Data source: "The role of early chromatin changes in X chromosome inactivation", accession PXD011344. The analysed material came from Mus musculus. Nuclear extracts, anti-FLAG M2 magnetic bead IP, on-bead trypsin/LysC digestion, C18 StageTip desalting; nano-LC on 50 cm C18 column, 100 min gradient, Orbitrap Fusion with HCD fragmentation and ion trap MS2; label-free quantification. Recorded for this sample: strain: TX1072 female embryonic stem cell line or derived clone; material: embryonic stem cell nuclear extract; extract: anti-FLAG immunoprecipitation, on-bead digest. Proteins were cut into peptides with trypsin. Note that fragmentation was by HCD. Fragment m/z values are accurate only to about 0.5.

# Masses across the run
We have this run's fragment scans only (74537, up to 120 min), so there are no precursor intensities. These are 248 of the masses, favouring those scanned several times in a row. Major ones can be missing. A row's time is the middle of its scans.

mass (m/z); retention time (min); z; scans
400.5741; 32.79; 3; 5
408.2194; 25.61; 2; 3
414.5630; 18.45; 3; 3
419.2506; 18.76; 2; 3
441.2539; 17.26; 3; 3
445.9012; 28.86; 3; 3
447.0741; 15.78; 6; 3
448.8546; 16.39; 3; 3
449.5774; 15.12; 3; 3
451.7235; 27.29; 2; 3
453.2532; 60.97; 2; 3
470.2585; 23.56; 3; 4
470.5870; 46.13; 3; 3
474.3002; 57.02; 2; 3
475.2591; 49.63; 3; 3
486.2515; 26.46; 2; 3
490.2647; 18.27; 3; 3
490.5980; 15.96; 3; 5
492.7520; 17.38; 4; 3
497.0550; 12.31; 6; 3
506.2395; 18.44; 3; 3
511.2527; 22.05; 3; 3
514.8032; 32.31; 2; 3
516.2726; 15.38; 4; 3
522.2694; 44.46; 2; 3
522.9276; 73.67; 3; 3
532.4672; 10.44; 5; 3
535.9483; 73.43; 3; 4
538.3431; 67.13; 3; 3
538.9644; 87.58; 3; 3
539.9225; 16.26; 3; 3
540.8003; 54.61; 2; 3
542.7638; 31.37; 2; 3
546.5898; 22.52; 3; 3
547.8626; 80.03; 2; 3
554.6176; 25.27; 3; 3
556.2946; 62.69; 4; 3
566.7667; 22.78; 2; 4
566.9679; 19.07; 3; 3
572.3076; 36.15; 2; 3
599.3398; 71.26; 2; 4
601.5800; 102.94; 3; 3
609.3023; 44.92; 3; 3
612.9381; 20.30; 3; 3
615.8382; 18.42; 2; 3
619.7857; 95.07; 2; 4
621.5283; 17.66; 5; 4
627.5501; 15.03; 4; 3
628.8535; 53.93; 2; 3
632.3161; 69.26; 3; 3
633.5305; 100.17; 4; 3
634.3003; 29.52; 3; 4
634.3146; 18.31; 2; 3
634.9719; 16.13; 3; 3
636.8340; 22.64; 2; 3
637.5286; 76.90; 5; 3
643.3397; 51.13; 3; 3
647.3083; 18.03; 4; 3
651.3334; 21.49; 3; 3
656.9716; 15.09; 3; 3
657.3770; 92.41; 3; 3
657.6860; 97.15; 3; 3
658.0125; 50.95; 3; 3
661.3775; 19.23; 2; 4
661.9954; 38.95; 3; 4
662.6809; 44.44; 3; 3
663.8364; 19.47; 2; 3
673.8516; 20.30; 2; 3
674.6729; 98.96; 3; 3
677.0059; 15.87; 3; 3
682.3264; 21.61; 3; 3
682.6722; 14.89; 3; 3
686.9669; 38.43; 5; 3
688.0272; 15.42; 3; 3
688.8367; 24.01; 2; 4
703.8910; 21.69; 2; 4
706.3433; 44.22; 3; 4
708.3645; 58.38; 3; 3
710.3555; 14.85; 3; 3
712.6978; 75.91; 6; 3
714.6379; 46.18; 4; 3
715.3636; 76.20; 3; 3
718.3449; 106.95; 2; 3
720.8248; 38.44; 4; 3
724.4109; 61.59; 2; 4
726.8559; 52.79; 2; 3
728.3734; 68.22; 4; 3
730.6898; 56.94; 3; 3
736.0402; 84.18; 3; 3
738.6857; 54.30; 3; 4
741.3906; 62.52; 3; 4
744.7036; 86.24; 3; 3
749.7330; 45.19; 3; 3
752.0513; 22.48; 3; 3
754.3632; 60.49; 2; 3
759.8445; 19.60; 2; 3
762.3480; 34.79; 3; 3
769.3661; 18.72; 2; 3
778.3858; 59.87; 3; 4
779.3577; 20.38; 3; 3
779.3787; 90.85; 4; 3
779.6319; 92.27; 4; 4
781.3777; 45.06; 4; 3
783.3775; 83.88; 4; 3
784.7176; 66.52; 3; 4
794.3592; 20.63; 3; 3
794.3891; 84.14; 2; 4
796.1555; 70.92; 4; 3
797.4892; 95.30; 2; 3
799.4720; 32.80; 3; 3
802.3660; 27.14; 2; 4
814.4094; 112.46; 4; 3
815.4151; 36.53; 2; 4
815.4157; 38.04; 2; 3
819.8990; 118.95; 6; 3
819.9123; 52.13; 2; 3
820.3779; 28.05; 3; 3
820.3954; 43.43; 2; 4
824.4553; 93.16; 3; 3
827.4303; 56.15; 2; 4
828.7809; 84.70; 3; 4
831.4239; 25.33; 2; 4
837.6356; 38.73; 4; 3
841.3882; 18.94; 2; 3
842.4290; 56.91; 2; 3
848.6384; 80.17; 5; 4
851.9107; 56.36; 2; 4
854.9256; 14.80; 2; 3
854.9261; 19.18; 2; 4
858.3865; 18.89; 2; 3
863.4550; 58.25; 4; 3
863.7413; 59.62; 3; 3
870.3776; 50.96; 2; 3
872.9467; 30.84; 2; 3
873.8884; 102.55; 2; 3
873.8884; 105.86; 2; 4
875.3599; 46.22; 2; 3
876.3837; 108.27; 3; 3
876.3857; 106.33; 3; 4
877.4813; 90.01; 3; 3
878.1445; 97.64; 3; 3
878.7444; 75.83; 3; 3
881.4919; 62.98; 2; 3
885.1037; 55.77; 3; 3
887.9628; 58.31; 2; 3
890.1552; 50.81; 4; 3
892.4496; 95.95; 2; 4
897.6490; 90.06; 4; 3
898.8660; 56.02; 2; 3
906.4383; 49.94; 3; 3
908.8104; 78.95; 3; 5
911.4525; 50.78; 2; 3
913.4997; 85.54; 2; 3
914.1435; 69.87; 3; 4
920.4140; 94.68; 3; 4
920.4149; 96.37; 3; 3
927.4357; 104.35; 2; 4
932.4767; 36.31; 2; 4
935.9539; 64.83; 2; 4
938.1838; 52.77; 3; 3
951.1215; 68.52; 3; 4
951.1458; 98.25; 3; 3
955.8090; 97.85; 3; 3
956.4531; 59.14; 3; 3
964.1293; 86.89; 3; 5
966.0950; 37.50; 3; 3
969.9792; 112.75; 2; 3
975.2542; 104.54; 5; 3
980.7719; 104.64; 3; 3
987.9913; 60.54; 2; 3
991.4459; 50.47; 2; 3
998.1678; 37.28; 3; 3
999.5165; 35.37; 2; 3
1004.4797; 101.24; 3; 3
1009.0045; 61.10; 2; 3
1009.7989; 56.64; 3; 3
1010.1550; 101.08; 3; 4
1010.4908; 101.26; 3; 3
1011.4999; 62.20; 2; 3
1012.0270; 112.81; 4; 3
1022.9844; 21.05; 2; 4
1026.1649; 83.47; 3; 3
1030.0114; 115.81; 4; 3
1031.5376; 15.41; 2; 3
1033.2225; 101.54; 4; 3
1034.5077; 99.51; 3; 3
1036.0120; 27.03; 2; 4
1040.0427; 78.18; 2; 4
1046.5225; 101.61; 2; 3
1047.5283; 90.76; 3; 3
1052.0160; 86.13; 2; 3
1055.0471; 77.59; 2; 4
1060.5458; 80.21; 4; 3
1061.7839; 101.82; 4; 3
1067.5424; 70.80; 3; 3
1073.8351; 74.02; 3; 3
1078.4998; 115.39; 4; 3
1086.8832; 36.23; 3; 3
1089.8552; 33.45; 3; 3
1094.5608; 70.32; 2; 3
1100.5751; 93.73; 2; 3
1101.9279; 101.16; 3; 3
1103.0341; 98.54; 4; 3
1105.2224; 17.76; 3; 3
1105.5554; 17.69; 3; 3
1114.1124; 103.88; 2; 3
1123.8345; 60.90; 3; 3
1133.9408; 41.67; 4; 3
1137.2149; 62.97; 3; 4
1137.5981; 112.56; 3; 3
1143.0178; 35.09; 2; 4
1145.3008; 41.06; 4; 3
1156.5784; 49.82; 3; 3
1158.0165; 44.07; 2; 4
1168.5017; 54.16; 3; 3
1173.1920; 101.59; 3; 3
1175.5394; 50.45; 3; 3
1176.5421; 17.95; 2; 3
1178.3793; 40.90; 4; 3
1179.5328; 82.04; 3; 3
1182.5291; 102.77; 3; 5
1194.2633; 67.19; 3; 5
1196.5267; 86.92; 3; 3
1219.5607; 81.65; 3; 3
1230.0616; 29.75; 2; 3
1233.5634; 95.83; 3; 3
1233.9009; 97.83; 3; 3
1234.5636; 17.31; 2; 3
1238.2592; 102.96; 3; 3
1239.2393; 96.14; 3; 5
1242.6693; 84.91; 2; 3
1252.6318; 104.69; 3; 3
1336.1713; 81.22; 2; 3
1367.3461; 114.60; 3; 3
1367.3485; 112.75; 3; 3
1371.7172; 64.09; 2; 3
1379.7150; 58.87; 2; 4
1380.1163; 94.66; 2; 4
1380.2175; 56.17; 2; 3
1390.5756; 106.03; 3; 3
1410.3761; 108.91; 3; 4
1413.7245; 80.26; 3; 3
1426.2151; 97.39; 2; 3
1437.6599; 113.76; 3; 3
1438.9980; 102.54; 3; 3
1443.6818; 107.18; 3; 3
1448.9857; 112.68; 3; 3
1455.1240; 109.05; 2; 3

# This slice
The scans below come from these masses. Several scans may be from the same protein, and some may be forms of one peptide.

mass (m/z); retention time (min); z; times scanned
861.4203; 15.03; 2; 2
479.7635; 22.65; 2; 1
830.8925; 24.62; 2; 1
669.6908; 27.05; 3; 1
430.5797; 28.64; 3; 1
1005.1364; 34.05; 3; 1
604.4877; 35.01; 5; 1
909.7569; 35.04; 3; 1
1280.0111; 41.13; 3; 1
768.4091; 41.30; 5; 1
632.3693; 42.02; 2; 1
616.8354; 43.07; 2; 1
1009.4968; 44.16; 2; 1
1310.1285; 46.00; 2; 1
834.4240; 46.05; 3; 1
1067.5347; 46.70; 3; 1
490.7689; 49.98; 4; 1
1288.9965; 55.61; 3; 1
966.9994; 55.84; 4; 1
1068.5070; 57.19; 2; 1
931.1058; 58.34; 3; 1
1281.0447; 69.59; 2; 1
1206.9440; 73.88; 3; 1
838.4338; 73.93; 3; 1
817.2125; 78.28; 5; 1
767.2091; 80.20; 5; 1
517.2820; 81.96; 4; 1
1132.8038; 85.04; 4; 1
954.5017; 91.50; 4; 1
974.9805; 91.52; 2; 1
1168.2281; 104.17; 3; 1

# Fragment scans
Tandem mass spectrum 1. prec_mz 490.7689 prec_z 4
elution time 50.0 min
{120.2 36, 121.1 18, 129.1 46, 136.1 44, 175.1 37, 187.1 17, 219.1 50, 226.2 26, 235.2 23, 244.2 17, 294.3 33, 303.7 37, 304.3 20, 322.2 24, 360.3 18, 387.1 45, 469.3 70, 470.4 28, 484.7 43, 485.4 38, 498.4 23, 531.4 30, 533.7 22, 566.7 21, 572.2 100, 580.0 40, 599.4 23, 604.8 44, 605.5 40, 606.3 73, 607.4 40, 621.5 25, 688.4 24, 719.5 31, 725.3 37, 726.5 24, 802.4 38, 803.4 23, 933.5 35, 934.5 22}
Possible identities:
* FVDRVANPKDVIHFFR (prob. 0.99)
Source protein: Double-strand break repair protein MRE11 (Mre11, Q61216)
Interpreted peaks: 120.2 is immonium F | 175.1 is y1 | 219.1 is a2 | 235.2 is y3²⁺ | 303.7 is y4²⁺ | 322.2 is y2 | 360.3 is y5²⁺ | 387.1 is y9³⁺ | 469.3 is y3 | 470.4 is y3 isotope | 531.4 is y8²⁺ | 533.7 is y13³⁺ | 572.2 is b10²⁺ or y14³⁺ | 580.0 is y9²⁺ | 606.3 is y4 | 621.5 is b11²⁺ | 688.4 is b6 | 719.5 is y5 | 802.4 is b7 | 803.4 is b7 isotope | 933.5 is y7 | 934.5 is y7 isotope

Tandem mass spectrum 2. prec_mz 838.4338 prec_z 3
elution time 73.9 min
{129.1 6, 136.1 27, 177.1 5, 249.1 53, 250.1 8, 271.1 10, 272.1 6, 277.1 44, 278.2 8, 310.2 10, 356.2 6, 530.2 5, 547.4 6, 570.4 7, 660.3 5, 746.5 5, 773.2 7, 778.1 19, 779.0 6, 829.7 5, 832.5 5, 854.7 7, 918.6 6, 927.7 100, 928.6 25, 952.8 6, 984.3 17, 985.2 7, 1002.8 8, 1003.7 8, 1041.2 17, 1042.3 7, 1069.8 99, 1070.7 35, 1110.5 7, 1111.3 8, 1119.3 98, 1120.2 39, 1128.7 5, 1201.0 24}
Possible identities:
* IYVGNLPSDVREKDLEDLFYK (prob. 0.99)
Source protein: Serine/arginine-rich splicing factor 9 (Srsf9, Q9D0B0)
Interpreted peaks: 129.1 is y1-H2O | 136.1 is immonium Y | 249.1 is a2 | 277.1 is b2 | 310.2 is y2 | 530.2 is b5-NH3 | 547.4 is b5 | 570.4 is y4 | 660.3 is b6 | 746.5 is y19³⁺ | 778.1 is y12²⁺ | 832.5 is precursor-H2O³⁺ | 918.6 is y15-H2O²⁺ | 927.7 is y15²⁺ | 984.3 is y16²⁺ | 1041.2 is y17²⁺ | 1069.8 is y18²⁺ | 1119.3 is y19²⁺ | 1201.0 is y20²⁺

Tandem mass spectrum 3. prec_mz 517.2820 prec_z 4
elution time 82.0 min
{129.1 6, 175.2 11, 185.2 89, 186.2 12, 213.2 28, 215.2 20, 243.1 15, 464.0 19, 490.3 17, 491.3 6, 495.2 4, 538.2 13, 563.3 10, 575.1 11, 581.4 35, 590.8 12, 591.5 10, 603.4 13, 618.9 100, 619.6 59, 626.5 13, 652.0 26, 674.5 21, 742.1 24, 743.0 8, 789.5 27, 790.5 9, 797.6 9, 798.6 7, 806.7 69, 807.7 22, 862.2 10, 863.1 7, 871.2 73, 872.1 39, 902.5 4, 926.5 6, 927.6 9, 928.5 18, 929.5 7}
Possible identities:
* LVIEEAERSIHDALCVIR (prob. 0.99)
Source protein: T-complex protein 1 subunit delta (Cct4, P80315)
Interpreted peaks: 175.2 is y1 | 185.2 is a2 | 213.2 is b2 | 464.0 is y8²⁺ | 490.3 is y4 | 491.3 is y4 isotope | 495.2 is y13³⁺ | 538.2 is y14³⁺ | 581.4 is y15³⁺ | 603.4 is y5 | 618.9 is y16³⁺ | 652.0 is y17³⁺ | 674.5 is y6 | 742.1 is y13²⁺ | 789.5 is y7 | 790.5 is y7 isotope | 797.6 is y14-H2O²⁺ | 806.7 is y14²⁺ | 871.2 is y15²⁺ | 926.5 is y8 | 927.6 is y16²⁺

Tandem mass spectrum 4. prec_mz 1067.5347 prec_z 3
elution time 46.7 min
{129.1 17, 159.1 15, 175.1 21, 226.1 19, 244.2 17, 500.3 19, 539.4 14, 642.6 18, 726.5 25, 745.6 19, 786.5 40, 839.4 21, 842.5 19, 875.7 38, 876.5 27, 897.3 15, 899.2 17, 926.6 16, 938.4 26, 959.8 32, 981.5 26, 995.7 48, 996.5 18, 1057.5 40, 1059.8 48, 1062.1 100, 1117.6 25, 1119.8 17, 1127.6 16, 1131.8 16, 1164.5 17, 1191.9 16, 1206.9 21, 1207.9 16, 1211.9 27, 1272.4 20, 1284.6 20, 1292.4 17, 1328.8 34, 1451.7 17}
Possible identities:
* IFEGVLESHAKPESPKPAPDWGSQGPFHR (prob. 0.90)
Source protein: HCLS1-associated protein X-1 (Hax1, O35387)
Interpreted peaks: 159.1 is immonium W | 175.1 is y1 | 539.4 is y4-NH3 | 726.5 is y13²⁺ | 839.4 is y15²⁺ | 875.7 is b8 or b16²⁺ | 959.8 is b18²⁺ | 995.7 is y18²⁺ | 1059.8 is y19²⁺ | 1211.9 is b11 | 1451.7 is y13

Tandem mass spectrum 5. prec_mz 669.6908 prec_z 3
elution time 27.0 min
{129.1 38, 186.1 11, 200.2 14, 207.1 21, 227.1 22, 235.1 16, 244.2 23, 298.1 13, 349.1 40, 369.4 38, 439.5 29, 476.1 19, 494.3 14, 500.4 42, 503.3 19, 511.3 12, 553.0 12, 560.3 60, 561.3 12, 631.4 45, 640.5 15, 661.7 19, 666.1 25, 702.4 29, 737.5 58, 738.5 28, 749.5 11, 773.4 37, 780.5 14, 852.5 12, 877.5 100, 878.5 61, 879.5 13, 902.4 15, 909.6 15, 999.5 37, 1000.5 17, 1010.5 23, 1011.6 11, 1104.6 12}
Possible identities:
* KLKPQENGMEDPPVSLPK (prob. 0.90)
Source protein: Nucleolar protein 56 (Nop56, Q9D6Z1)
Interpreted peaks: 129.1 is y1-H2O | 186.1 is b3²⁺ | 227.1 is y2-NH3 | 244.2 is y2 | 298.1 is b5²⁺ | 369.4 is y7²⁺ | 640.5 is y6 | 737.5 is y7 | 738.5 is y7 isotope | 773.4 is b14-H2O²⁺ | 852.5 is y8 | 877.5 is b8-H2O | 878.5 is b8-H2O isotope

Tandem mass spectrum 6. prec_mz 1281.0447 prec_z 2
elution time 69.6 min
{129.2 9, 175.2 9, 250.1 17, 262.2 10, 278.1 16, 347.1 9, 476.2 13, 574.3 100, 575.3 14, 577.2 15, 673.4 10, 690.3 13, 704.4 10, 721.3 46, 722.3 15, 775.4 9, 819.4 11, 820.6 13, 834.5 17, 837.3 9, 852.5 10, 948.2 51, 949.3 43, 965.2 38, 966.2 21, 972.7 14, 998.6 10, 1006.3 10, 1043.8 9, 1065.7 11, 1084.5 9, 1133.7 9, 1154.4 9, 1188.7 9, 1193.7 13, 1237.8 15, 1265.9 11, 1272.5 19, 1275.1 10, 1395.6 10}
Possible identities:
* NYSETIEVDDSDEDDIFPTNSR (prob. 0.90)
Source protein: Double-strand break repair protein MRE11 (Mre11, Q61216)
Interpreted peaks: 175.2 is y1 | 250.1 is a2 | 262.2 is y2 | 278.1 is b2 | 347.1 is b3-H2O | 476.2 is b4-H2O | 574.3 is y5 | 575.3 is y5 isotope | 577.2 is b5-H2O | 690.3 is b6-H2O | 704.4 is y6-NH3 | 721.3 is y6 | 722.3 is y6 isotope | 819.4 is b7-H2O | 834.5 is y7 | 837.3 is b7 | 1133.7 is y20-H2O²⁺ | 1193.7 is y10 | 1395.6 is y12

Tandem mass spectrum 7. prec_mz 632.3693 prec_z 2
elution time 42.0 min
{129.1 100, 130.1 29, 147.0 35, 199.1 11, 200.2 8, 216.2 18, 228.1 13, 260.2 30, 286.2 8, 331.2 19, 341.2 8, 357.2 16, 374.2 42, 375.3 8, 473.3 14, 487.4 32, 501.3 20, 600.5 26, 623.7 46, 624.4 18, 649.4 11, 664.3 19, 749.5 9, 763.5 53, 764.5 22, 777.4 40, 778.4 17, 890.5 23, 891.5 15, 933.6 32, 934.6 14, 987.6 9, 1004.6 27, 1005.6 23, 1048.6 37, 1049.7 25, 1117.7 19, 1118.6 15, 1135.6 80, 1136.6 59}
Possible identities:
* KSDGIYIINLK (prob. 0.99)
Source protein: Small ribosomal subunit protein uS2 (Rpsa, P14206)
Interpreted peaks: 129.1 is y1-H2O | 147.0 is y1 | 199.1 is b2-NH3 | 216.2 is b2 | 260.2 is y2 | 331.2 is b3 | 357.2 is y3-NH3 | 374.2 is y3 | 375.3 is y3 isotope | 473.3 is a5 | 487.4 is y4 | 501.3 is b5 | 600.5 is y5 | 623.7 is precursor-H2O²⁺ | 664.3 is b6 | 749.5 is a7 | 763.5 is y6 | 764.5 is y6 isotope | 777.4 is b7 | 778.4 is b7 isotope | 890.5 is b8 | 891.5 is b8 isotope | 933.6 is y8 | 934.6 is y8 isotope | 987.6 is b9-NH3 | 1004.6 is b9 | 1048.6 is y9 | 1049.7 is y9 isotope | 1117.7 is b10 | 1135.6 is y10 | 1136.6 is y10 isotope

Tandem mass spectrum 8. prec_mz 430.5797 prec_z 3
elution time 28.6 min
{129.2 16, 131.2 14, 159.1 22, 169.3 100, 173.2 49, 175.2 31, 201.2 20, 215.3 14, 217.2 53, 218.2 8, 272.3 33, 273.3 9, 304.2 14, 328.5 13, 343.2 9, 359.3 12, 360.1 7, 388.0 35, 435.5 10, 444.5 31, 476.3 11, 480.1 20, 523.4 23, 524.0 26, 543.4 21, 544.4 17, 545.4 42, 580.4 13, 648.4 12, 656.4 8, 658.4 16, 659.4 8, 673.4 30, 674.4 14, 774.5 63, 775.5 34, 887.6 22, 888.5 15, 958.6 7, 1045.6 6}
Possible identities:
* LMSALTQLKER (prob. 0.99)
Source protein: Disabled homolog 2-interacting protein (Dab2ip, Q3UHC7)
Interpreted peaks: 175.2 is y1 | 217.2 is a2 | 304.2 is y2 | 328.5 is y5-H2O²⁺ | 388.0 is y6²⁺ | 435.5 is y7-H2O²⁺ | 444.5 is y7²⁺ | 480.1 is y8²⁺ | 523.4 is y9²⁺ | 545.4 is y4 | 656.4 is y5-NH3 | 673.4 is y5 | 674.4 is y5 isotope | 774.5 is y6 | 775.5 is y6 isotope | 887.6 is y7 | 888.5 is y7 isotope | 958.6 is y8 | 1045.6 is y9

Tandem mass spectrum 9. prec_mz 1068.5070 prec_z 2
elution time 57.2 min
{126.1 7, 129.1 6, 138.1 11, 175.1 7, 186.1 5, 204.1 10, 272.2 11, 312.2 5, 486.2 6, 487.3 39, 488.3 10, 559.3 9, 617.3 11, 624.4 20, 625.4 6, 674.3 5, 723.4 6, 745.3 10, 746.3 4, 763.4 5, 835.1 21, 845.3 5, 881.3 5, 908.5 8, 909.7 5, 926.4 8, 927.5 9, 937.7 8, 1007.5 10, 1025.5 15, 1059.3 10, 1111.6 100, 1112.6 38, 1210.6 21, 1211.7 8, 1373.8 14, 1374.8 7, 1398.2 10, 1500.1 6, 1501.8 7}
Possible identities:
* GGFGGAGMGAYVPSGFVHPQSR (prob. 0.99)
Source protein: Rho GTPase-activating protein 32 (Arhgap32, Q811P8)
Interpreted peaks: 175.1 is y1 | 486.2 is b7-H2O | 487.3 is y4 | 488.3 is y4 isotope | 617.3 is b8-H2O | 624.4 is y5 | 625.4 is y5 isotope | 674.3 is b9-H2O | 723.4 is y6 | 745.3 is b10-H2O | 746.3 is b10-H2O isotope | 763.4 is b10 | 845.3 is y16²⁺ | 881.3 is y17²⁺ | 908.5 is b11-H2O | 926.4 is b11 | 927.5 is y8 | 1007.5 is b12-H2O | 1025.5 is b12 | 1059.3 is precursor-H2O²⁺ | 1111.6 is y10 | 1112.6 is y10 isotope | 1210.6 is y11 | 1211.7 is y11 isotope | 1373.8 is y12 | 1374.8 is y12 isotope | 1501.8 is y14

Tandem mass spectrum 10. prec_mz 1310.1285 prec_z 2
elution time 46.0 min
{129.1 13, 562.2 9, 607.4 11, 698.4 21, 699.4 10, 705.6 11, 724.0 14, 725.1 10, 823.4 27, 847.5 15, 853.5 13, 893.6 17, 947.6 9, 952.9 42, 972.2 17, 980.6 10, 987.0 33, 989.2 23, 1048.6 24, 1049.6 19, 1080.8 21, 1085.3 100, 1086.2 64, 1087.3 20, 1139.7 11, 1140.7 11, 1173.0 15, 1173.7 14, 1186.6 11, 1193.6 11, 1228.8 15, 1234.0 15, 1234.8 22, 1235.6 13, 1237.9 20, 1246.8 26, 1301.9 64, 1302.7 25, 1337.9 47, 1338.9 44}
Possible identities:
* FGVQMDRVDQSAVGFEYQGKTEK (prob. 0.90)
Source protein: Src substrate cortactin (Cttn, Q60598)
Interpreted peaks: 129.1 is y1-H2O | 562.2 is y5 | 853.5 is y7 | 893.6 is y16²⁺ | 1048.6 is b9 | 1049.6 is b9 isotope | 1186.6 is y10

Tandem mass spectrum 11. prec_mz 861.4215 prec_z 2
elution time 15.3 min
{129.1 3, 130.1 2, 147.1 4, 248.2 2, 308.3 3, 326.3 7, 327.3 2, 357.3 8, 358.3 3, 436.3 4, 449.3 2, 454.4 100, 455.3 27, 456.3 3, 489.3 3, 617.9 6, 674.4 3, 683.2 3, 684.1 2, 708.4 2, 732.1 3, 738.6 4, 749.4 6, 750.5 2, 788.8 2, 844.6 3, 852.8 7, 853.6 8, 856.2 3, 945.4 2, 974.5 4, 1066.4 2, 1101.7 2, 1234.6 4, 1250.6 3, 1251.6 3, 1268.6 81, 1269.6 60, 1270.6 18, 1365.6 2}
Possible identities:
* SSQEEVRSYSDPPLK (prob. 0.90)
Source protein: Heterogeneous nuclear ribonucleoprotein F (Hnrnpf, Q9Z2X1)
Interpreted peaks: 129.1 is y1-H2O | 357.3 is y3 | 436.3 is y4-H2O | 454.4 is y4 | 455.3 is y4 isotope | 1066.4 is b9 | 1250.6 is b11-H2O | 1268.6 is b11 | 1269.6 is b11 isotope | 1365.6 is b12

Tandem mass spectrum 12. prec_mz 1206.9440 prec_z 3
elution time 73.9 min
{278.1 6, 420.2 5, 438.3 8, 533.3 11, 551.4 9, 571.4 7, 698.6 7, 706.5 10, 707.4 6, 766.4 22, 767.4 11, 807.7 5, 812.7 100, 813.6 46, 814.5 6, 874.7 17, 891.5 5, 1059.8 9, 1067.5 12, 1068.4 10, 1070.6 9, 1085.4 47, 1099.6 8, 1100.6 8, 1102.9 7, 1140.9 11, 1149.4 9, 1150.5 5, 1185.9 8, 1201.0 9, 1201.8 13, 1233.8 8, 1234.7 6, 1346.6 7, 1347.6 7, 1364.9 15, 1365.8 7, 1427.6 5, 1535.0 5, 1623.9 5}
Possible identities:
* AQHTLPQDPAIVQSSLGSASASPFQPHVPYSPFR via the M+1 peak (prob. 0.50)
* another sequence or form (prob. 0.50)
Source protein: Protein LSM14 homolog B (Lsm14b, Q8CGC4), if the peptide is right
Interpreted peaks: 420.2 is b4-H2O | 438.3 is b4 | 533.3 is b5-H2O | 551.4 is b5 | 766.4 is y6 | 767.4 is y6 isotope | 891.5 is b8 | 1059.8 is b10 | 1067.5 is b31³⁺ | 1099.6 is y9 | 1201.0 is precursor-H2O³⁺

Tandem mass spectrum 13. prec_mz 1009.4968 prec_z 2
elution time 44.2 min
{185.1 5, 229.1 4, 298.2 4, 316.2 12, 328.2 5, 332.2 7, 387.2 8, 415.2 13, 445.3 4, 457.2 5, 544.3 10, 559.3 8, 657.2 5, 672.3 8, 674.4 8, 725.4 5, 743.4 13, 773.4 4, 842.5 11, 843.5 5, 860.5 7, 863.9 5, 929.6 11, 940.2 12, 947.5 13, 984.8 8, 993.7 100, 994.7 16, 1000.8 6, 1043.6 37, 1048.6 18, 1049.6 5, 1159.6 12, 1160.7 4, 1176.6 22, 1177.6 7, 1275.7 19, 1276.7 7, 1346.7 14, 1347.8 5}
Possible identities:
* SPMVEQAVQTSSVDNLNAK (prob. 0.99)
Source protein: Protein LSM14 homolog B (Lsm14b, Q8CGC4)
Interpreted peaks: 185.1 is b2 | 298.2 is b3-H2O | 316.2 is b3 | 332.2 is y3 | 387.2 is a4 | 415.2 is b4 | 445.3 is y4 | 544.3 is b5 | 559.3 is y5 | 672.3 is b6 | 674.4 is y6 | 725.4 is b7-H2O | 743.4 is b7 | 773.4 is y7 | 842.5 is b8 | 860.5 is y8 | 929.6 is y9-H2O | 947.5 is y9 | 1043.6 is a10 | 1048.6 is y10 | 1049.6 is y10 isotope | 1159.6 is y11-NH3 | 1160.7 is y11-NH3 isotope | 1176.6 is y11 | 1177.6 is y11 isotope | 1275.7 is y12 | 1276.7 is y12 isotope | 1346.7 is y13 | 1347.8 is y13 isotope

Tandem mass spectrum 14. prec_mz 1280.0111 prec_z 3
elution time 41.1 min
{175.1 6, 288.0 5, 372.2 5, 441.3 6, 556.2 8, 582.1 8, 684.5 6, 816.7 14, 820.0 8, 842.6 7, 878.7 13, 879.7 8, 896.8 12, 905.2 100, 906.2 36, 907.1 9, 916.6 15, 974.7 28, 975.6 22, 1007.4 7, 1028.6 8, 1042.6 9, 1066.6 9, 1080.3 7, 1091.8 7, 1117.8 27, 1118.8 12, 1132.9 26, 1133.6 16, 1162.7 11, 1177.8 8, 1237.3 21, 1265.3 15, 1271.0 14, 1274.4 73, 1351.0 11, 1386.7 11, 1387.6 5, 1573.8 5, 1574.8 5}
Possible identities:
* TNRPLPPPPSQRPAEQPPVVGQVQEAPSIGLNNSHK via the M+1 peak (prob. 0.55)
* another sequence or form (prob. 0.45)
Source protein: Rho GTPase-activating protein 32 (Arhgap32, Q811P8), if the peptide is right
Interpreted peaks: 372.2 is b3 | 441.3 is a4 | 820.0 is b15²⁺ | 1042.6 is b30³⁺ | 1066.6 is y10 | 1117.8 is y32-H2O³⁺ | 1351.0 is b25²⁺ | 1386.7 is b26²⁺

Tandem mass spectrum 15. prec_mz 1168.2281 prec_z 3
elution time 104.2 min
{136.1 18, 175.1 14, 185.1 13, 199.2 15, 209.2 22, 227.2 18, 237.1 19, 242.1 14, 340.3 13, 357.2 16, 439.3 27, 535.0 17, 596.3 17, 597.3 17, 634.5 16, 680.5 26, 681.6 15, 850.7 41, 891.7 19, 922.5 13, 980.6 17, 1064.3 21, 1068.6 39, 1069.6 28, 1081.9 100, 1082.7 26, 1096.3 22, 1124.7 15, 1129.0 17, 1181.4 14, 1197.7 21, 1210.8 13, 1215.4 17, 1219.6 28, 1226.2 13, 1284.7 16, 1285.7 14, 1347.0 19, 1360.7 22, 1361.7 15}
Possible identities:
* GSDPPAADVEIEYVTEEPEIYEPNFIFFKR via the M+1 peak (prob. 0.75)
* another sequence or form (prob. 0.25)
Source protein: Splicing factor 3B subunit 2 (Sf3b2, Q3UJB0), if the peptide is right
Interpreted peaks: 136.1 is immonium Y | 175.1 is y1 | 242.1 is b3-H2O | 357.2 is b4 | 535.0 is y8²⁺ | 596.3 is b7 | 597.3 is y4 | 850.7 is y13²⁺ | 1068.6 is y8 | 1069.6 is y8 isotope | 1081.9 is y27³⁺ | 1197.7 is y9 | 1347.0 is y21²⁺ | 1360.7 is y10 | 1361.7 is y10 isotope

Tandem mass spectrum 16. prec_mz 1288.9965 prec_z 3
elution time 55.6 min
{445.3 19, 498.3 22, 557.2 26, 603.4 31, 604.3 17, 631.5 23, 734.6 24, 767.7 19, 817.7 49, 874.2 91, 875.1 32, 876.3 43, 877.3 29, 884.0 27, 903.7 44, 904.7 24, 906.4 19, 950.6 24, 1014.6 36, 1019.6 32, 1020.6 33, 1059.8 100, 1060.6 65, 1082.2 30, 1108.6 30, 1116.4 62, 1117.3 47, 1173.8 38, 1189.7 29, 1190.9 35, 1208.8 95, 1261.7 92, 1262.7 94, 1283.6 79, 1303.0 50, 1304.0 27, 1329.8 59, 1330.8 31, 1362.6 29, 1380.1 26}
Possible identities:
* ILRDVHTALSTPGSGQLPGTNDLASTPGSGSSSVSAGLQK via the M+1 peak (prob. 0.45)
* ILRDVHTALSTPGSGQLPGTN(deam)DLASTPGSGSSSVSAGLQK (prob. 0.25)
* ILRDVHTALSTPGSGQ(deam)LPGTNDLASTPGSGSSSVSAGLQK (prob. 0.15)
* another sequence or form (prob. 0.15)
Source protein: Disabled homolog 2-interacting protein (Dab2ip, Q3UHC7)
Interpreted peaks (first sequence): 445.3 is y4 | 498.3 is b4 | 603.4 is y6 | 631.5 is y14²⁺ | 734.6 is b6 | 817.7 is b16²⁺ or y18²⁺ | 874.2 is b17²⁺ | 906.4 is b8 | 1019.6 is b9 | 1020.6 is y11 | 1059.8 is y23²⁺ | 1116.4 is y24²⁺ or b22²⁺ | 1189.7 is b11-H2O | 1208.8 is y26²⁺ | 1261.7 is y14 | 1362.6 is y15 | 1380.1 is y30²⁺

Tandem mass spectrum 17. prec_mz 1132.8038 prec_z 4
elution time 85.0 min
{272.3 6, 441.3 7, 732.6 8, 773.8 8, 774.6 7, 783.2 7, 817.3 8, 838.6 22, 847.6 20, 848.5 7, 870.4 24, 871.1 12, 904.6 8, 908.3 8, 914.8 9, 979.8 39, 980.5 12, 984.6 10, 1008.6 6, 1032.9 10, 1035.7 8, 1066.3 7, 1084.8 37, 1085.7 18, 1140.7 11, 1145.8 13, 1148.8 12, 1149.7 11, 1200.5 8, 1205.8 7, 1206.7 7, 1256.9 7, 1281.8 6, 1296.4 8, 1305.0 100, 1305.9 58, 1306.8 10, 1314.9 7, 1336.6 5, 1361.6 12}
Possible identities:
* SLFGEDEKELGEETEIIPTLEPLPPHEVPGHQSVFMN(deam)EPR (prob. 0.70)
* another sequence or form (prob. 0.30)
Source protein: Cleavage and polyadenylation specificity factor subunit 2 (Cpsf2, O35218), if the peptide is right
Interpreted peaks: 272.3 is y2 | 732.6 is b13²⁺ | 783.2 is b14²⁺ | 838.6 is b15-H2O²⁺ or y22³⁺ | 847.6 is b15²⁺ | 870.4 is y23³⁺ | 908.3 is y24³⁺ | 979.8 is y17²⁺ | 1035.7 is b9 | 1084.8 is y19²⁺ | 1140.7 is y20-H2O²⁺ | 1148.8 is b10 | 1205.8 is b11 | 1206.7 is b11 isotope | 1256.9 is y22²⁺ | 1305.0 is y23²⁺ | 1361.6 is y24²⁺

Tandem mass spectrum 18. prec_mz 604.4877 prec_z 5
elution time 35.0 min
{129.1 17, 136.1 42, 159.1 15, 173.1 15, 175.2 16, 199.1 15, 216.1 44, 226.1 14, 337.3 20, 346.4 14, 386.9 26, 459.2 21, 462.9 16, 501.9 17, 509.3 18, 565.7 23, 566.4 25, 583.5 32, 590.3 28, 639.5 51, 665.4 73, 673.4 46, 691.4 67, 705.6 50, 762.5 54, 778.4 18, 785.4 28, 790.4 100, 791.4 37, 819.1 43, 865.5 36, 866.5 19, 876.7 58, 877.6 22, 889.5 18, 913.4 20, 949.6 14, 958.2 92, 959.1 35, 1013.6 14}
Possible identities:
* RQSSMTVVSQYDNLEDYHSLPQHQR (prob. 0.99)
Source protein: Rho GTPase-activating protein 32 (Arhgap32, Q811P8)
Interpreted peaks: 129.1 is a1 | 136.1 is immonium Y | 175.2 is y1 | 346.4 is b6²⁺ | 459.2 is b4 | 501.9 is y8²⁺ | 583.5 is y9²⁺ | 590.3 is b5 | 665.4 is y5 | 673.4 is b6-H2O | 691.4 is b6 | 705.6 is y11²⁺ | 778.4 is y6 | 785.4 is b20³⁺ | 790.4 is b7 | 791.4 is b7 isotope | 819.1 is y13²⁺ | 865.5 is y7 | 866.5 is y7 isotope | 876.7 is y14²⁺ | 889.5 is b8 | 958.2 is y15²⁺

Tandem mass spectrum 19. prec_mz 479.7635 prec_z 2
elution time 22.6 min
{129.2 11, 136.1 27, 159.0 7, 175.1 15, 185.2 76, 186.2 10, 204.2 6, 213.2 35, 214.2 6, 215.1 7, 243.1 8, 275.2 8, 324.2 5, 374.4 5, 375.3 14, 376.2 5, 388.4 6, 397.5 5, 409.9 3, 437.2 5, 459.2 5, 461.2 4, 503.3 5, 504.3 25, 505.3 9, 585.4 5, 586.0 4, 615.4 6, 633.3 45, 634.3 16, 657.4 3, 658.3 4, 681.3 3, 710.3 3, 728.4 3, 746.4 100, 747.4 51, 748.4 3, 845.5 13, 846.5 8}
Possible identities:
* LVIEEAER (prob. 0.99)
Source protein: T-complex protein 1 subunit delta (Cct4, P80315)
Interpreted peaks: 175.1 is y1 | 185.2 is a2 | 213.2 is b2 | 375.3 is y3 | 376.2 is y3 isotope | 437.2 is b4-H2O | 504.3 is y4 | 505.3 is y4 isotope | 615.4 is y5-H2O | 633.3 is y5 | 634.3 is y5 isotope | 728.4 is y6-H2O | 746.4 is y6 | 747.4 is y6 isotope | 845.5 is y7 | 846.5 is y7 isotope

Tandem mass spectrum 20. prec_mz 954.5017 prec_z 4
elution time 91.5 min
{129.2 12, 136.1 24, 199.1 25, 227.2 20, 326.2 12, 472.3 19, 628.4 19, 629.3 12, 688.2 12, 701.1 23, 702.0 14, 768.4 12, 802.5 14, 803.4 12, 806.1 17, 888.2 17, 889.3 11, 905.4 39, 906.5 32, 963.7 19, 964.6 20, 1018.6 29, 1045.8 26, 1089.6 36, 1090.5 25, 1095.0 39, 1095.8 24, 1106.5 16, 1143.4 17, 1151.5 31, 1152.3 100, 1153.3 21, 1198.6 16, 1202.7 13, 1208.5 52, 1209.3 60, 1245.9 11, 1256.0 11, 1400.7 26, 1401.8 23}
Possible identities:
* LLVVTD(-h2o)PRADHQPLTEASYVNLPTIALCNTDSPLR (prob. 0.10)
* LLVVTDPRAD(-h2o)HQPLTEASYVNLPTIALCNTDSPLR (prob. 0.10)
* LLVVTDPRADHQPLTE(-h2o)ASYVNLPTIALCNTDSPLR (prob. 0.05)
* LLVVT(-h2o)DPRADHQPLTEASYVNLPTIALCNTDSPLR (prob. 0.05)
* another sequence or form (prob. 0.70)
Source protein: Small ribosomal subunit protein uS2 (Rpsa, P14206), if the peptide is right
Interpreted peaks (first sequence): 136.1 is immonium Y | 199.1 is a2 | 227.2 is b2 | 326.2 is b3 | 472.3 is y4 | 701.1 is y13²⁺ | 768.4 is b21³⁺ | 802.5 is y7 | 806.1 is b22³⁺ | 905.4 is y8 | 963.7 is b18²⁺ | 1018.6 is y9 | 1089.6 is y10 | 1090.5 is y10 isotope | 1095.0 is b20²⁺ | 1151.5 is b21²⁺ | 1202.7 is y11 | 1208.5 is b22²⁺ | 1400.7 is y13 | 1401.8 is y13 isotope

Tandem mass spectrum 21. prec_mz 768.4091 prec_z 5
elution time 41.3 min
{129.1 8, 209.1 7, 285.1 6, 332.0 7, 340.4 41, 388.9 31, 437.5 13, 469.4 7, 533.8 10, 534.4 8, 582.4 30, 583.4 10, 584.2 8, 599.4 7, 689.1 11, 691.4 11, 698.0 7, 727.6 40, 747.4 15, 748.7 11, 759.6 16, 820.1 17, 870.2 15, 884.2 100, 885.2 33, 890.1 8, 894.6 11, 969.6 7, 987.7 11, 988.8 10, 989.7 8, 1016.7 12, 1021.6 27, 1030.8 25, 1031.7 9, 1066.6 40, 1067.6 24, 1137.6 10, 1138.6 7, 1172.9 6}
Possible identities:
* TNRPLPPPPSQRPAEQPPVVGQVQEAPSIGLNNSHK via the M+1 peak (prob. 0.85)
* another sequence or form (prob. 0.15)
Source protein: Rho GTPase-activating protein 32 (Arhgap32, Q811P8)
Interpreted peaks: 129.1 is y1-H2O | 340.4 is b6²⁺ | 388.9 is b7²⁺ | 437.5 is b8²⁺ | 469.4 is b4 | 533.8 is y10²⁺ | 582.4 is b5 | 583.4 is b5 isotope | 599.4 is y5 | 691.4 is y20³⁺ | 698.0 is y13²⁺ | 747.4 is y14²⁺ | 820.1 is b15²⁺ | 884.2 is b16²⁺ | 969.6 is y9 | 987.7 is y19²⁺ | 1021.6 is b19-H2O²⁺ or y29³⁺ | 1030.8 is b19²⁺ | 1066.6 is y10 | 1067.6 is y10 isotope | 1137.6 is y11 | 1138.6 is y11 isotope | 1172.9 is b22²⁺

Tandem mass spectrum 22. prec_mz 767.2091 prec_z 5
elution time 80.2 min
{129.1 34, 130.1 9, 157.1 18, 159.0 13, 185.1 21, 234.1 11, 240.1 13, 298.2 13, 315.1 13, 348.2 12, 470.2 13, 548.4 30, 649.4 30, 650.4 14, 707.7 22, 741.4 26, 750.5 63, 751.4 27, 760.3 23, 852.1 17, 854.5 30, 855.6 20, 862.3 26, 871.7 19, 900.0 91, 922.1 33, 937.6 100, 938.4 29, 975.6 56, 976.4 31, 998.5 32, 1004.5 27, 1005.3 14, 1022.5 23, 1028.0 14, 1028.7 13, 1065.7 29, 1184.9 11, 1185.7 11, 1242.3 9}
Possible identities:
* ALEKGLEILTDMSRPVQLSDRETLLNSATTSLNSK via the M+1 peak (prob. 0.30)
* ALEKGLEILTDMSRPVQ(deam)LSDRETLLNSATTSLNSK (prob. 0.05)
* another sequence or form (prob. 0.65)
Source protein: T-complex protein 1 subunit delta (Cct4, P80315), if the peptide is right
Interpreted peaks (first sequence): 129.1 is y1-H2O | 157.1 is a2 | 185.1 is b2 | 234.1 is y2 | 348.2 is y3 | 548.4 is y5 | 649.4 is y6 | 650.4 is y6 isotope | 741.4 is b7 | 750.5 is y7 | 751.4 is y7 isotope | 854.5 is b8 | 855.6 is b8 isotope | 922.1 is y25³⁺ | 937.6 is b25³⁺ | 975.6 is y18²⁺ | 998.5 is b18²⁺ | 1004.5 is y10-H2O or b27³⁺ | 1022.5 is y10 | 1028.0 is b28³⁺

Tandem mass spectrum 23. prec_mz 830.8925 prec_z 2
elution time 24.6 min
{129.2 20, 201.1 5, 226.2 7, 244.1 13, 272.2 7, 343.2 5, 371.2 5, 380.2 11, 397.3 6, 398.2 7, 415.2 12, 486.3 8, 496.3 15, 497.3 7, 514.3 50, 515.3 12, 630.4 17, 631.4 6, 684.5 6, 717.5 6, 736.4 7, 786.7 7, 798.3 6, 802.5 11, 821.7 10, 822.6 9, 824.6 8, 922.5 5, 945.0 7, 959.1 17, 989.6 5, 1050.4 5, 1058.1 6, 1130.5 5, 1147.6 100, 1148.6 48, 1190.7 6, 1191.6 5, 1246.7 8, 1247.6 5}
Possible identities:
* GNDKVPGAWTEACGQK (prob. 0.90)
Source protein: Cytosolic 10-formyltetrahydrofolate dehydrogenase (Aldh1l1, Q8R0Y6)
Interpreted peaks: 129.2 is y1-H2O | 397.3 is b4-H2O | 398.2 is b4-NH3 | 415.2 is b4 | 486.3 is a5 | 496.3 is b5-H2O | 514.3 is b5 | 515.3 is b5 isotope | 736.4 is y7 | 802.5 is y15²⁺ | 821.7 is precursor-H2O²⁺ | 922.5 is y8 | 1050.4 is y10 | 1130.5 is y11-NH3 | 1147.6 is y11 | 1148.6 is y11 isotope | 1246.7 is y12 | 1247.6 is y12 isotope

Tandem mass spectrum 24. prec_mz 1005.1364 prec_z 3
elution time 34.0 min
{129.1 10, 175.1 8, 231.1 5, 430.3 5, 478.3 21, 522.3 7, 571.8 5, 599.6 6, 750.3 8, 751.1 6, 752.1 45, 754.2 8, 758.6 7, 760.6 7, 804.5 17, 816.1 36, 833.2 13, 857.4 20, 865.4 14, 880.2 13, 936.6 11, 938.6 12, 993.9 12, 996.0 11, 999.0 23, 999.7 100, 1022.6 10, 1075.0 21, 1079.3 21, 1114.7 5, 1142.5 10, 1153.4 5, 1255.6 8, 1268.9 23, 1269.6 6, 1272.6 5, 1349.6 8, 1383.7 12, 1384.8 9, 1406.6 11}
Possible identities:
* SHRTEMDWVLKHSGPNSADSANDGFVR (prob. 0.90)
Source protein: Heterogeneous nuclear ribonucleoprotein F (Hnrnpf, Q9Z2X1)
Interpreted peaks: 175.1 is y1 | 478.3 is y4 | 522.3 is b8²⁺ | 571.8 is b9²⁺ | 752.1 is b12-H2O²⁺ or y21-H2O³⁺ | 804.5 is b13²⁺ | 816.1 is y16²⁺ | 833.2 is b14²⁺ | 857.4 is b7 | 865.4 is y8 | 880.2 is y17²⁺ | 936.6 is y18²⁺ | 938.6 is b16²⁺ | 1075.0 is b19²⁺ | 1079.3 is y20²⁺ | 1142.5 is b9 | 1255.6 is b10 | 1268.9 is b23²⁺ | 1349.6 is y13 | 1383.7 is b11 | 1384.8 is b11 isotope | 1406.6 is y14

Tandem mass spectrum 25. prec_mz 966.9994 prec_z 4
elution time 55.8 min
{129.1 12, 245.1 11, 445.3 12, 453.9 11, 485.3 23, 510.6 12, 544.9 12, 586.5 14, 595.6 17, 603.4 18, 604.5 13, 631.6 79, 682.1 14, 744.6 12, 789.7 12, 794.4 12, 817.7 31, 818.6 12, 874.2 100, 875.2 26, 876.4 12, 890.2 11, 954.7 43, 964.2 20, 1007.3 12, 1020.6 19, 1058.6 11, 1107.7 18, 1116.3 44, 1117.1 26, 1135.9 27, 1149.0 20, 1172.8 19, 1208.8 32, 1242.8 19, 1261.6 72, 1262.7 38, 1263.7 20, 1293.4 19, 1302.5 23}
Possible identities:
* ILRDVHTALSTPGSGQLPGTNDLASTPGSGSSSVSAGLQK via the M+1 peak (prob. 0.40)
* another sequence or form (prob. 0.60)
Source protein: Disabled homolog 2-interacting protein (Dab2ip, Q3UHC7), if the peptide is right
Interpreted peaks: 129.1 is y1-H2O | 445.3 is y4 | 453.9 is b8²⁺ | 510.6 is b9²⁺ | 586.5 is y6-NH3 | 603.4 is y6 | 631.6 is y14²⁺ | 744.6 is b22³⁺ or b15-H2O²⁺ | 789.7 is y8 | 817.7 is b16²⁺ or y18²⁺ | 874.2 is b17²⁺ | 876.4 is y9 | 1020.6 is y11 | 1058.6 is b21²⁺ | 1107.7 is y12 | 1116.3 is y24²⁺ or b22²⁺ | 1172.8 is b23²⁺ | 1208.8 is y26²⁺ | 1242.8 is b25-H2O²⁺ | 1261.6 is y14 | 1262.7 is y14 isotope | 1293.4 is b26-H2O²⁺ | 1302.5 is b26²⁺

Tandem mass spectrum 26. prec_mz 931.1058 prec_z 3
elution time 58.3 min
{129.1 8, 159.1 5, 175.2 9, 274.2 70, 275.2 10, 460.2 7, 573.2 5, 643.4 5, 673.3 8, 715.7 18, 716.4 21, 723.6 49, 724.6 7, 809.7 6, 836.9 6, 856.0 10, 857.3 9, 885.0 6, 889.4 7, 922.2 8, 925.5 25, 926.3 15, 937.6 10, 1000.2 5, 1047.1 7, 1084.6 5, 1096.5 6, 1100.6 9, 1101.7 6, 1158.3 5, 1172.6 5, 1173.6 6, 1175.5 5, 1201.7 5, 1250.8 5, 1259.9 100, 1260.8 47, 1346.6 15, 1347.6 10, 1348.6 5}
Possible identities:
* (ac)-SSGWADERGGEGDGRIYVGNLPSDVR (prob. 0.90)
Source protein: Serine/arginine-rich splicing factor 9 (Srsf9, Q9D0B0)
Interpreted peaks: 159.1 is immonium W | 175.2 is y1 | 274.2 is y2 or b3 | 460.2 is b4 | 573.2 is y5 | 716.4 is y20³⁺ | 723.6 is y13²⁺ | 809.7 is y15²⁺ | 836.9 is b16²⁺ | 922.2 is y18-H2O²⁺ | 925.5 is precursor-H2O³⁺ | 1000.2 is y19-H2O²⁺ | 1259.9 is y23²⁺ or b24²⁺ | 1346.6 is b13 | 1347.6 is b13 isotope

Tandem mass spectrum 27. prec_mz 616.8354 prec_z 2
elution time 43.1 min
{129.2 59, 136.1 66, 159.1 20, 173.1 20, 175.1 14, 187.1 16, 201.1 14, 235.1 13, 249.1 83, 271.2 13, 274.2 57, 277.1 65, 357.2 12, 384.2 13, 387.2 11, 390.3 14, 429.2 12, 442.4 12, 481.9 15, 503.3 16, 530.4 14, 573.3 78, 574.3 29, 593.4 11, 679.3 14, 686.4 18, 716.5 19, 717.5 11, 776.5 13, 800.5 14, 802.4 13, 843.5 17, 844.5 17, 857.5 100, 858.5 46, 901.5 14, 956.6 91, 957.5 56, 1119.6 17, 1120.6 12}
Possible identities:
* IYVGNLPSDVR (prob. 0.99)
Source protein: Serine/arginine-rich splicing factor 9 (Srsf9, Q9D0B0)
Interpreted peaks: 136.1 is immonium Y | 175.1 is y1 | 249.1 is a2 | 274.2 is y2 | 277.1 is b2 | 429.2 is y8²⁺ | 573.3 is y5 | 574.3 is y5 isotope | 686.4 is y6 | 800.5 is y7 | 844.5 is b8 | 857.5 is y8 | 858.5 is y8 isotope | 956.6 is y9 | 957.5 is y9 isotope | 1119.6 is y10 | 1120.6 is y10 isotope

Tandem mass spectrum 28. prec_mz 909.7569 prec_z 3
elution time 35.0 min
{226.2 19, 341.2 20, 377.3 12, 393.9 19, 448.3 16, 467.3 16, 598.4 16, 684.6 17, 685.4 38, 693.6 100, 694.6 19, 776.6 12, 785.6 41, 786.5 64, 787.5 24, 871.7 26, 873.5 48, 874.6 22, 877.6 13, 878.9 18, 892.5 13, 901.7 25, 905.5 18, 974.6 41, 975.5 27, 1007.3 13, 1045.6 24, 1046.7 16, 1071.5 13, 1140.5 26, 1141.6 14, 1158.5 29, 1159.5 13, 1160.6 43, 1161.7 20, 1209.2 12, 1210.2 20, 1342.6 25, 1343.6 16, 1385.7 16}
Possible identities:
* SLHEMSPSDSSPSPQDATSPQLATTR (prob. 0.99)
Source protein: Rho guanine nucleotide exchange factor TIAM1 (Tiam1, Q60610)
Interpreted peaks: 377.3 is y3 | 393.9 is y7²⁺ | 448.3 is y4 | 467.3 is b4 | 598.4 is b5 | 684.6 is y13-H2O²⁺ | 685.4 is b6 | 693.6 is y13²⁺ | 776.6 is y15-H2O²⁺ | 785.6 is y15²⁺ | 786.5 is y7 | 787.5 is y7 isotope | 873.5 is y8 | 874.6 is y8 isotope | 877.6 is b17²⁺ | 974.6 is y9 | 975.5 is y9 isotope | 1045.6 is y10 | 1046.7 is y10 isotope | 1071.5 is b10 | 1140.5 is b11-H2O or b22²⁺ | 1158.5 is b11 | 1159.5 is b11 isotope | 1160.6 is y11 | 1161.7 is y11 isotope | 1342.6 is b13 | 1343.6 is b13 isotope | 1385.7 is y13

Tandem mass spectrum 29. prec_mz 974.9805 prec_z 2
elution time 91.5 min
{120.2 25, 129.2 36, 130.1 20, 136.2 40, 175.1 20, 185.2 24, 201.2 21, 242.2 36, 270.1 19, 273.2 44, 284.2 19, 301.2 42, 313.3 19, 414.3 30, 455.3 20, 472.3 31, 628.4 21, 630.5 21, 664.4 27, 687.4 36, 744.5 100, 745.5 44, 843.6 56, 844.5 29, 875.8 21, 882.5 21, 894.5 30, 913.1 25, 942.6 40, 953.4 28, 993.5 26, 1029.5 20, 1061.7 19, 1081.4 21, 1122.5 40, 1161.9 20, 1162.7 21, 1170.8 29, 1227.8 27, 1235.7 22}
Possible identities:
* LGAAFTDDGFAMGVAYTLK via the M+1 peak (prob. 0.65)
* another sequence or form (prob. 0.35)
Source protein: WASH complex subunit 4 (Washc4, Q3UMB9), if the peptide is right
Interpreted peaks: 120.2 is immonium F | 129.2 is y1-H2O | 136.2 is immonium Y | 242.2 is b3 | 313.3 is b4 | 882.5 is y8 | 953.4 is y9

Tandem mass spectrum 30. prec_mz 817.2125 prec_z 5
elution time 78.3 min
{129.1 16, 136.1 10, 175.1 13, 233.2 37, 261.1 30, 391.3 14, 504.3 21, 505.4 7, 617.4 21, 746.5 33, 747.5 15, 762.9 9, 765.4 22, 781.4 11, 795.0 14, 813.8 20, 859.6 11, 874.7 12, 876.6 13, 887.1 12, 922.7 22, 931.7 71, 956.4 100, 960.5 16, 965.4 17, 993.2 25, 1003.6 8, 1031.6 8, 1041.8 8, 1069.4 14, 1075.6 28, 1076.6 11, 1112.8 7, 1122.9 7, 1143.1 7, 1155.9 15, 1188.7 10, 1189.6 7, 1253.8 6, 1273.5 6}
Possible identities:
* QGPSPVSPNALDRTAAWLLTM(ox)NAQLLEDEGLGPDPPHR via the M+2 peak (prob. 0.30)
* another sequence or form (prob. 0.70)
Source protein: Disabled homolog 2-interacting protein (Dab2ip, Q3UHC7), if the peptide is right
Interpreted peaks: 175.1 is y1 | 391.3 is y3-H2O | 746.5 is b15²⁺ | 931.7 is b18²⁺ | 1031.6 is b11-NH3 | 1143.1 is y31³⁺

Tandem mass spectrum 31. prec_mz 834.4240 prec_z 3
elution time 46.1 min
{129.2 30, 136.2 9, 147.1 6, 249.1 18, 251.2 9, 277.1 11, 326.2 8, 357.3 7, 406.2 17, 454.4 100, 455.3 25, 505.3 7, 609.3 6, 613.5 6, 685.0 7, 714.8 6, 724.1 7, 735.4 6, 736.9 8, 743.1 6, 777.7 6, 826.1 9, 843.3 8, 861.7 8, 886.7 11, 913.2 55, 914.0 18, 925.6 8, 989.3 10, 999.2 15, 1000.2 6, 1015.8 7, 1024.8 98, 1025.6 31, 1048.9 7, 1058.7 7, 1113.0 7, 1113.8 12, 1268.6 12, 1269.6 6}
Possible identities:
* YIEVFKSSQEEVRSYSDPPLK (prob. 0.90)
Source protein: Heterogeneous nuclear ribonucleoprotein F (Hnrnpf, Q9Z2X1)
Interpreted peaks: 129.2 is y1-H2O | 136.2 is immonium Y | 147.1 is y1 | 249.1 is a2 | 277.1 is b2 | 357.3 is y3 | 406.2 is b3 | 454.4 is y4 | 455.3 is y4 isotope | 505.3 is b4 | 861.7 is y15²⁺ | 925.6 is y16²⁺ | 999.2 is y17²⁺ | 1024.8 is b17²⁺ | 1048.9 is y18²⁺

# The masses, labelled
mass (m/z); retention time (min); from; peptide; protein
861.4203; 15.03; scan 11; SSQEEVRSYSDPPLK; Hnrnpf
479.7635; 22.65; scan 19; LVIEEAER; Cct4
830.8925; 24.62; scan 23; GNDKVPGAWTEACGQK; Aldh1l1
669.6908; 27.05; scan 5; KLKPQENGMEDPPVSLPK; Nop56
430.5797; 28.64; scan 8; LMSALTQLKER; Dab2ip
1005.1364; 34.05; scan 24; SHRTEMDWVLKHSGPNSADSANDGFVR; Hnrnpf
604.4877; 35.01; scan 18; RQSSMTVVSQYDNLEDYHSLPQHQR; Arhgap32
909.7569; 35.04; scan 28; SLHEMSPSDSSPSPQDATSPQLATTR; Tiam1
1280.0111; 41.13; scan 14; TNRPLPPPPSQRPAEQPPVVGQVQEAPSIGLNNSHK via the M+1 peak (uncertain); Arhgap32, if the peptide is right
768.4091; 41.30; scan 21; TNRPLPPPPSQRPAEQPPVVGQVQEAPSIGLNNSHK via the M+1 peak; Arhgap32
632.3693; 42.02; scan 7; KSDGIYIINLK; Rpsa
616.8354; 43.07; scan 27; IYVGNLPSDVR; Srsf9
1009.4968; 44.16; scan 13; SPMVEQAVQTSSVDNLNAK; Lsm14b
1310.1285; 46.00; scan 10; FGVQMDRVDQSAVGFEYQGKTEK; Cttn
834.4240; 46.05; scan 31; YIEVFKSSQEEVRSYSDPPLK; Hnrnpf
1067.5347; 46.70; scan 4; IFEGVLESHAKPESPKPAPDWGSQGPFHR; Hax1
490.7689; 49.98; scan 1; FVDRVANPKDVIHFFR; Mre11
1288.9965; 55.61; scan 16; ILRDVHTALSTPGSGQLPGTNDLASTPGSGSSSVSAGLQK via the M+1 peak (modification uncertain); Dab2ip
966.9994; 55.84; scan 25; ILRDVHTALSTPGSGQLPGTNDLASTPGSGSSSVSAGLQK via the M+1 peak (only a guess); Dab2ip, if the peptide is right
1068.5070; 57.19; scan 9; GGFGGAGMGAYVPSGFVHPQSR; Arhgap32
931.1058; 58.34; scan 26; (ac)-SSGWADERGGEGDGRIYVGNLPSDVR; Srsf9
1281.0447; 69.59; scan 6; NYSETIEVDDSDEDDIFPTNSR; Mre11
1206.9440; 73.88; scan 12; AQHTLPQDPAIVQSSLGSASASPFQPHVPYSPFR via the M+1 peak (uncertain); Lsm14b, if the peptide is right
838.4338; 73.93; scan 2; IYVGNLPSDVREKDLEDLFYK; Srsf9
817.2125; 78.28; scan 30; QGPSPVSPNALDRTAAWLLTM(ox)NAQLLEDEGLGPDPPHR via the M+2 peak (only a guess); Dab2ip, if the peptide is right
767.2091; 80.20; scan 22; ALEKGLEILTDMSRPVQLSDRETLLNSATTSLNSK via the M+1 peak (only a guess); Cct4, if the peptide is right
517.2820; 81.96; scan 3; LVIEEAERSIHDALCVIR; Cct4
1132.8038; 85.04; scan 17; SLFGEDEKELGEETEIIPTLEPLPPHEVPGHQSVFMN(deam)EPR (uncertain); Cpsf2, if the peptide is right
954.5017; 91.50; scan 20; LLVVTD(-h2o)PRADHQPLTEASYVNLPTIALCNTDSPLR (only a guess); Rpsa, if the peptide is right
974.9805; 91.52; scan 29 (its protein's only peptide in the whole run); LGAAFTDDGFAMGVAYTLK via the M+1 peak (uncertain); Washc4, if the peptide is right (rests on one peptide)
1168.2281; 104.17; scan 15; GSDPPAADVEIEYVTEEPEIYEPNFIFFKR via the M+1 peak (uncertain); Sf3b2, if the peptide is right

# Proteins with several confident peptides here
- Scans 1 and 6: 2 peptides of Double-strand break repair protein MRE11 (Mre11, Q61216). These scans cover residues 385-400 and 638-659 of its 706 residues.
- Scans 2, 26 and 27: 3 peptides of Serine/arginine-rich splicing factor 9 (Srsf9, Q9D0B0). These scans cover residues 2-37 of its 222 residues.
- Scans 3 and 19: 2 peptides of T-complex protein 1 subunit delta (Cct4, P80315). These scans cover residues 396-413 of its 539 residues. Scan 22 may belong here too.
- Scans 8 and 16: 2 peptides of Disabled homolog 2-interacting protein (Dab2ip, Q3UHC7). These scans cover residues 645-684 and 1148-1158 of its 1189 residues. Scans 25 and 30 may belong here too.
- Scans 9, 18 and 21: 3 peptides of Rho GTPase-activating protein 32 (Arhgap32, Q811P8). These scans cover residues 1306-1341 and 2015-2061 of its 2089 residues. Scan 14 may belong here too.
- Scans 11, 24 and 31: 3 peptides of Heterogeneous nuclear ribonucleoprotein F (Hnrnpf, Q9Z2X1). These scans cover residues 88-114 and 180-200 of its 415 residues.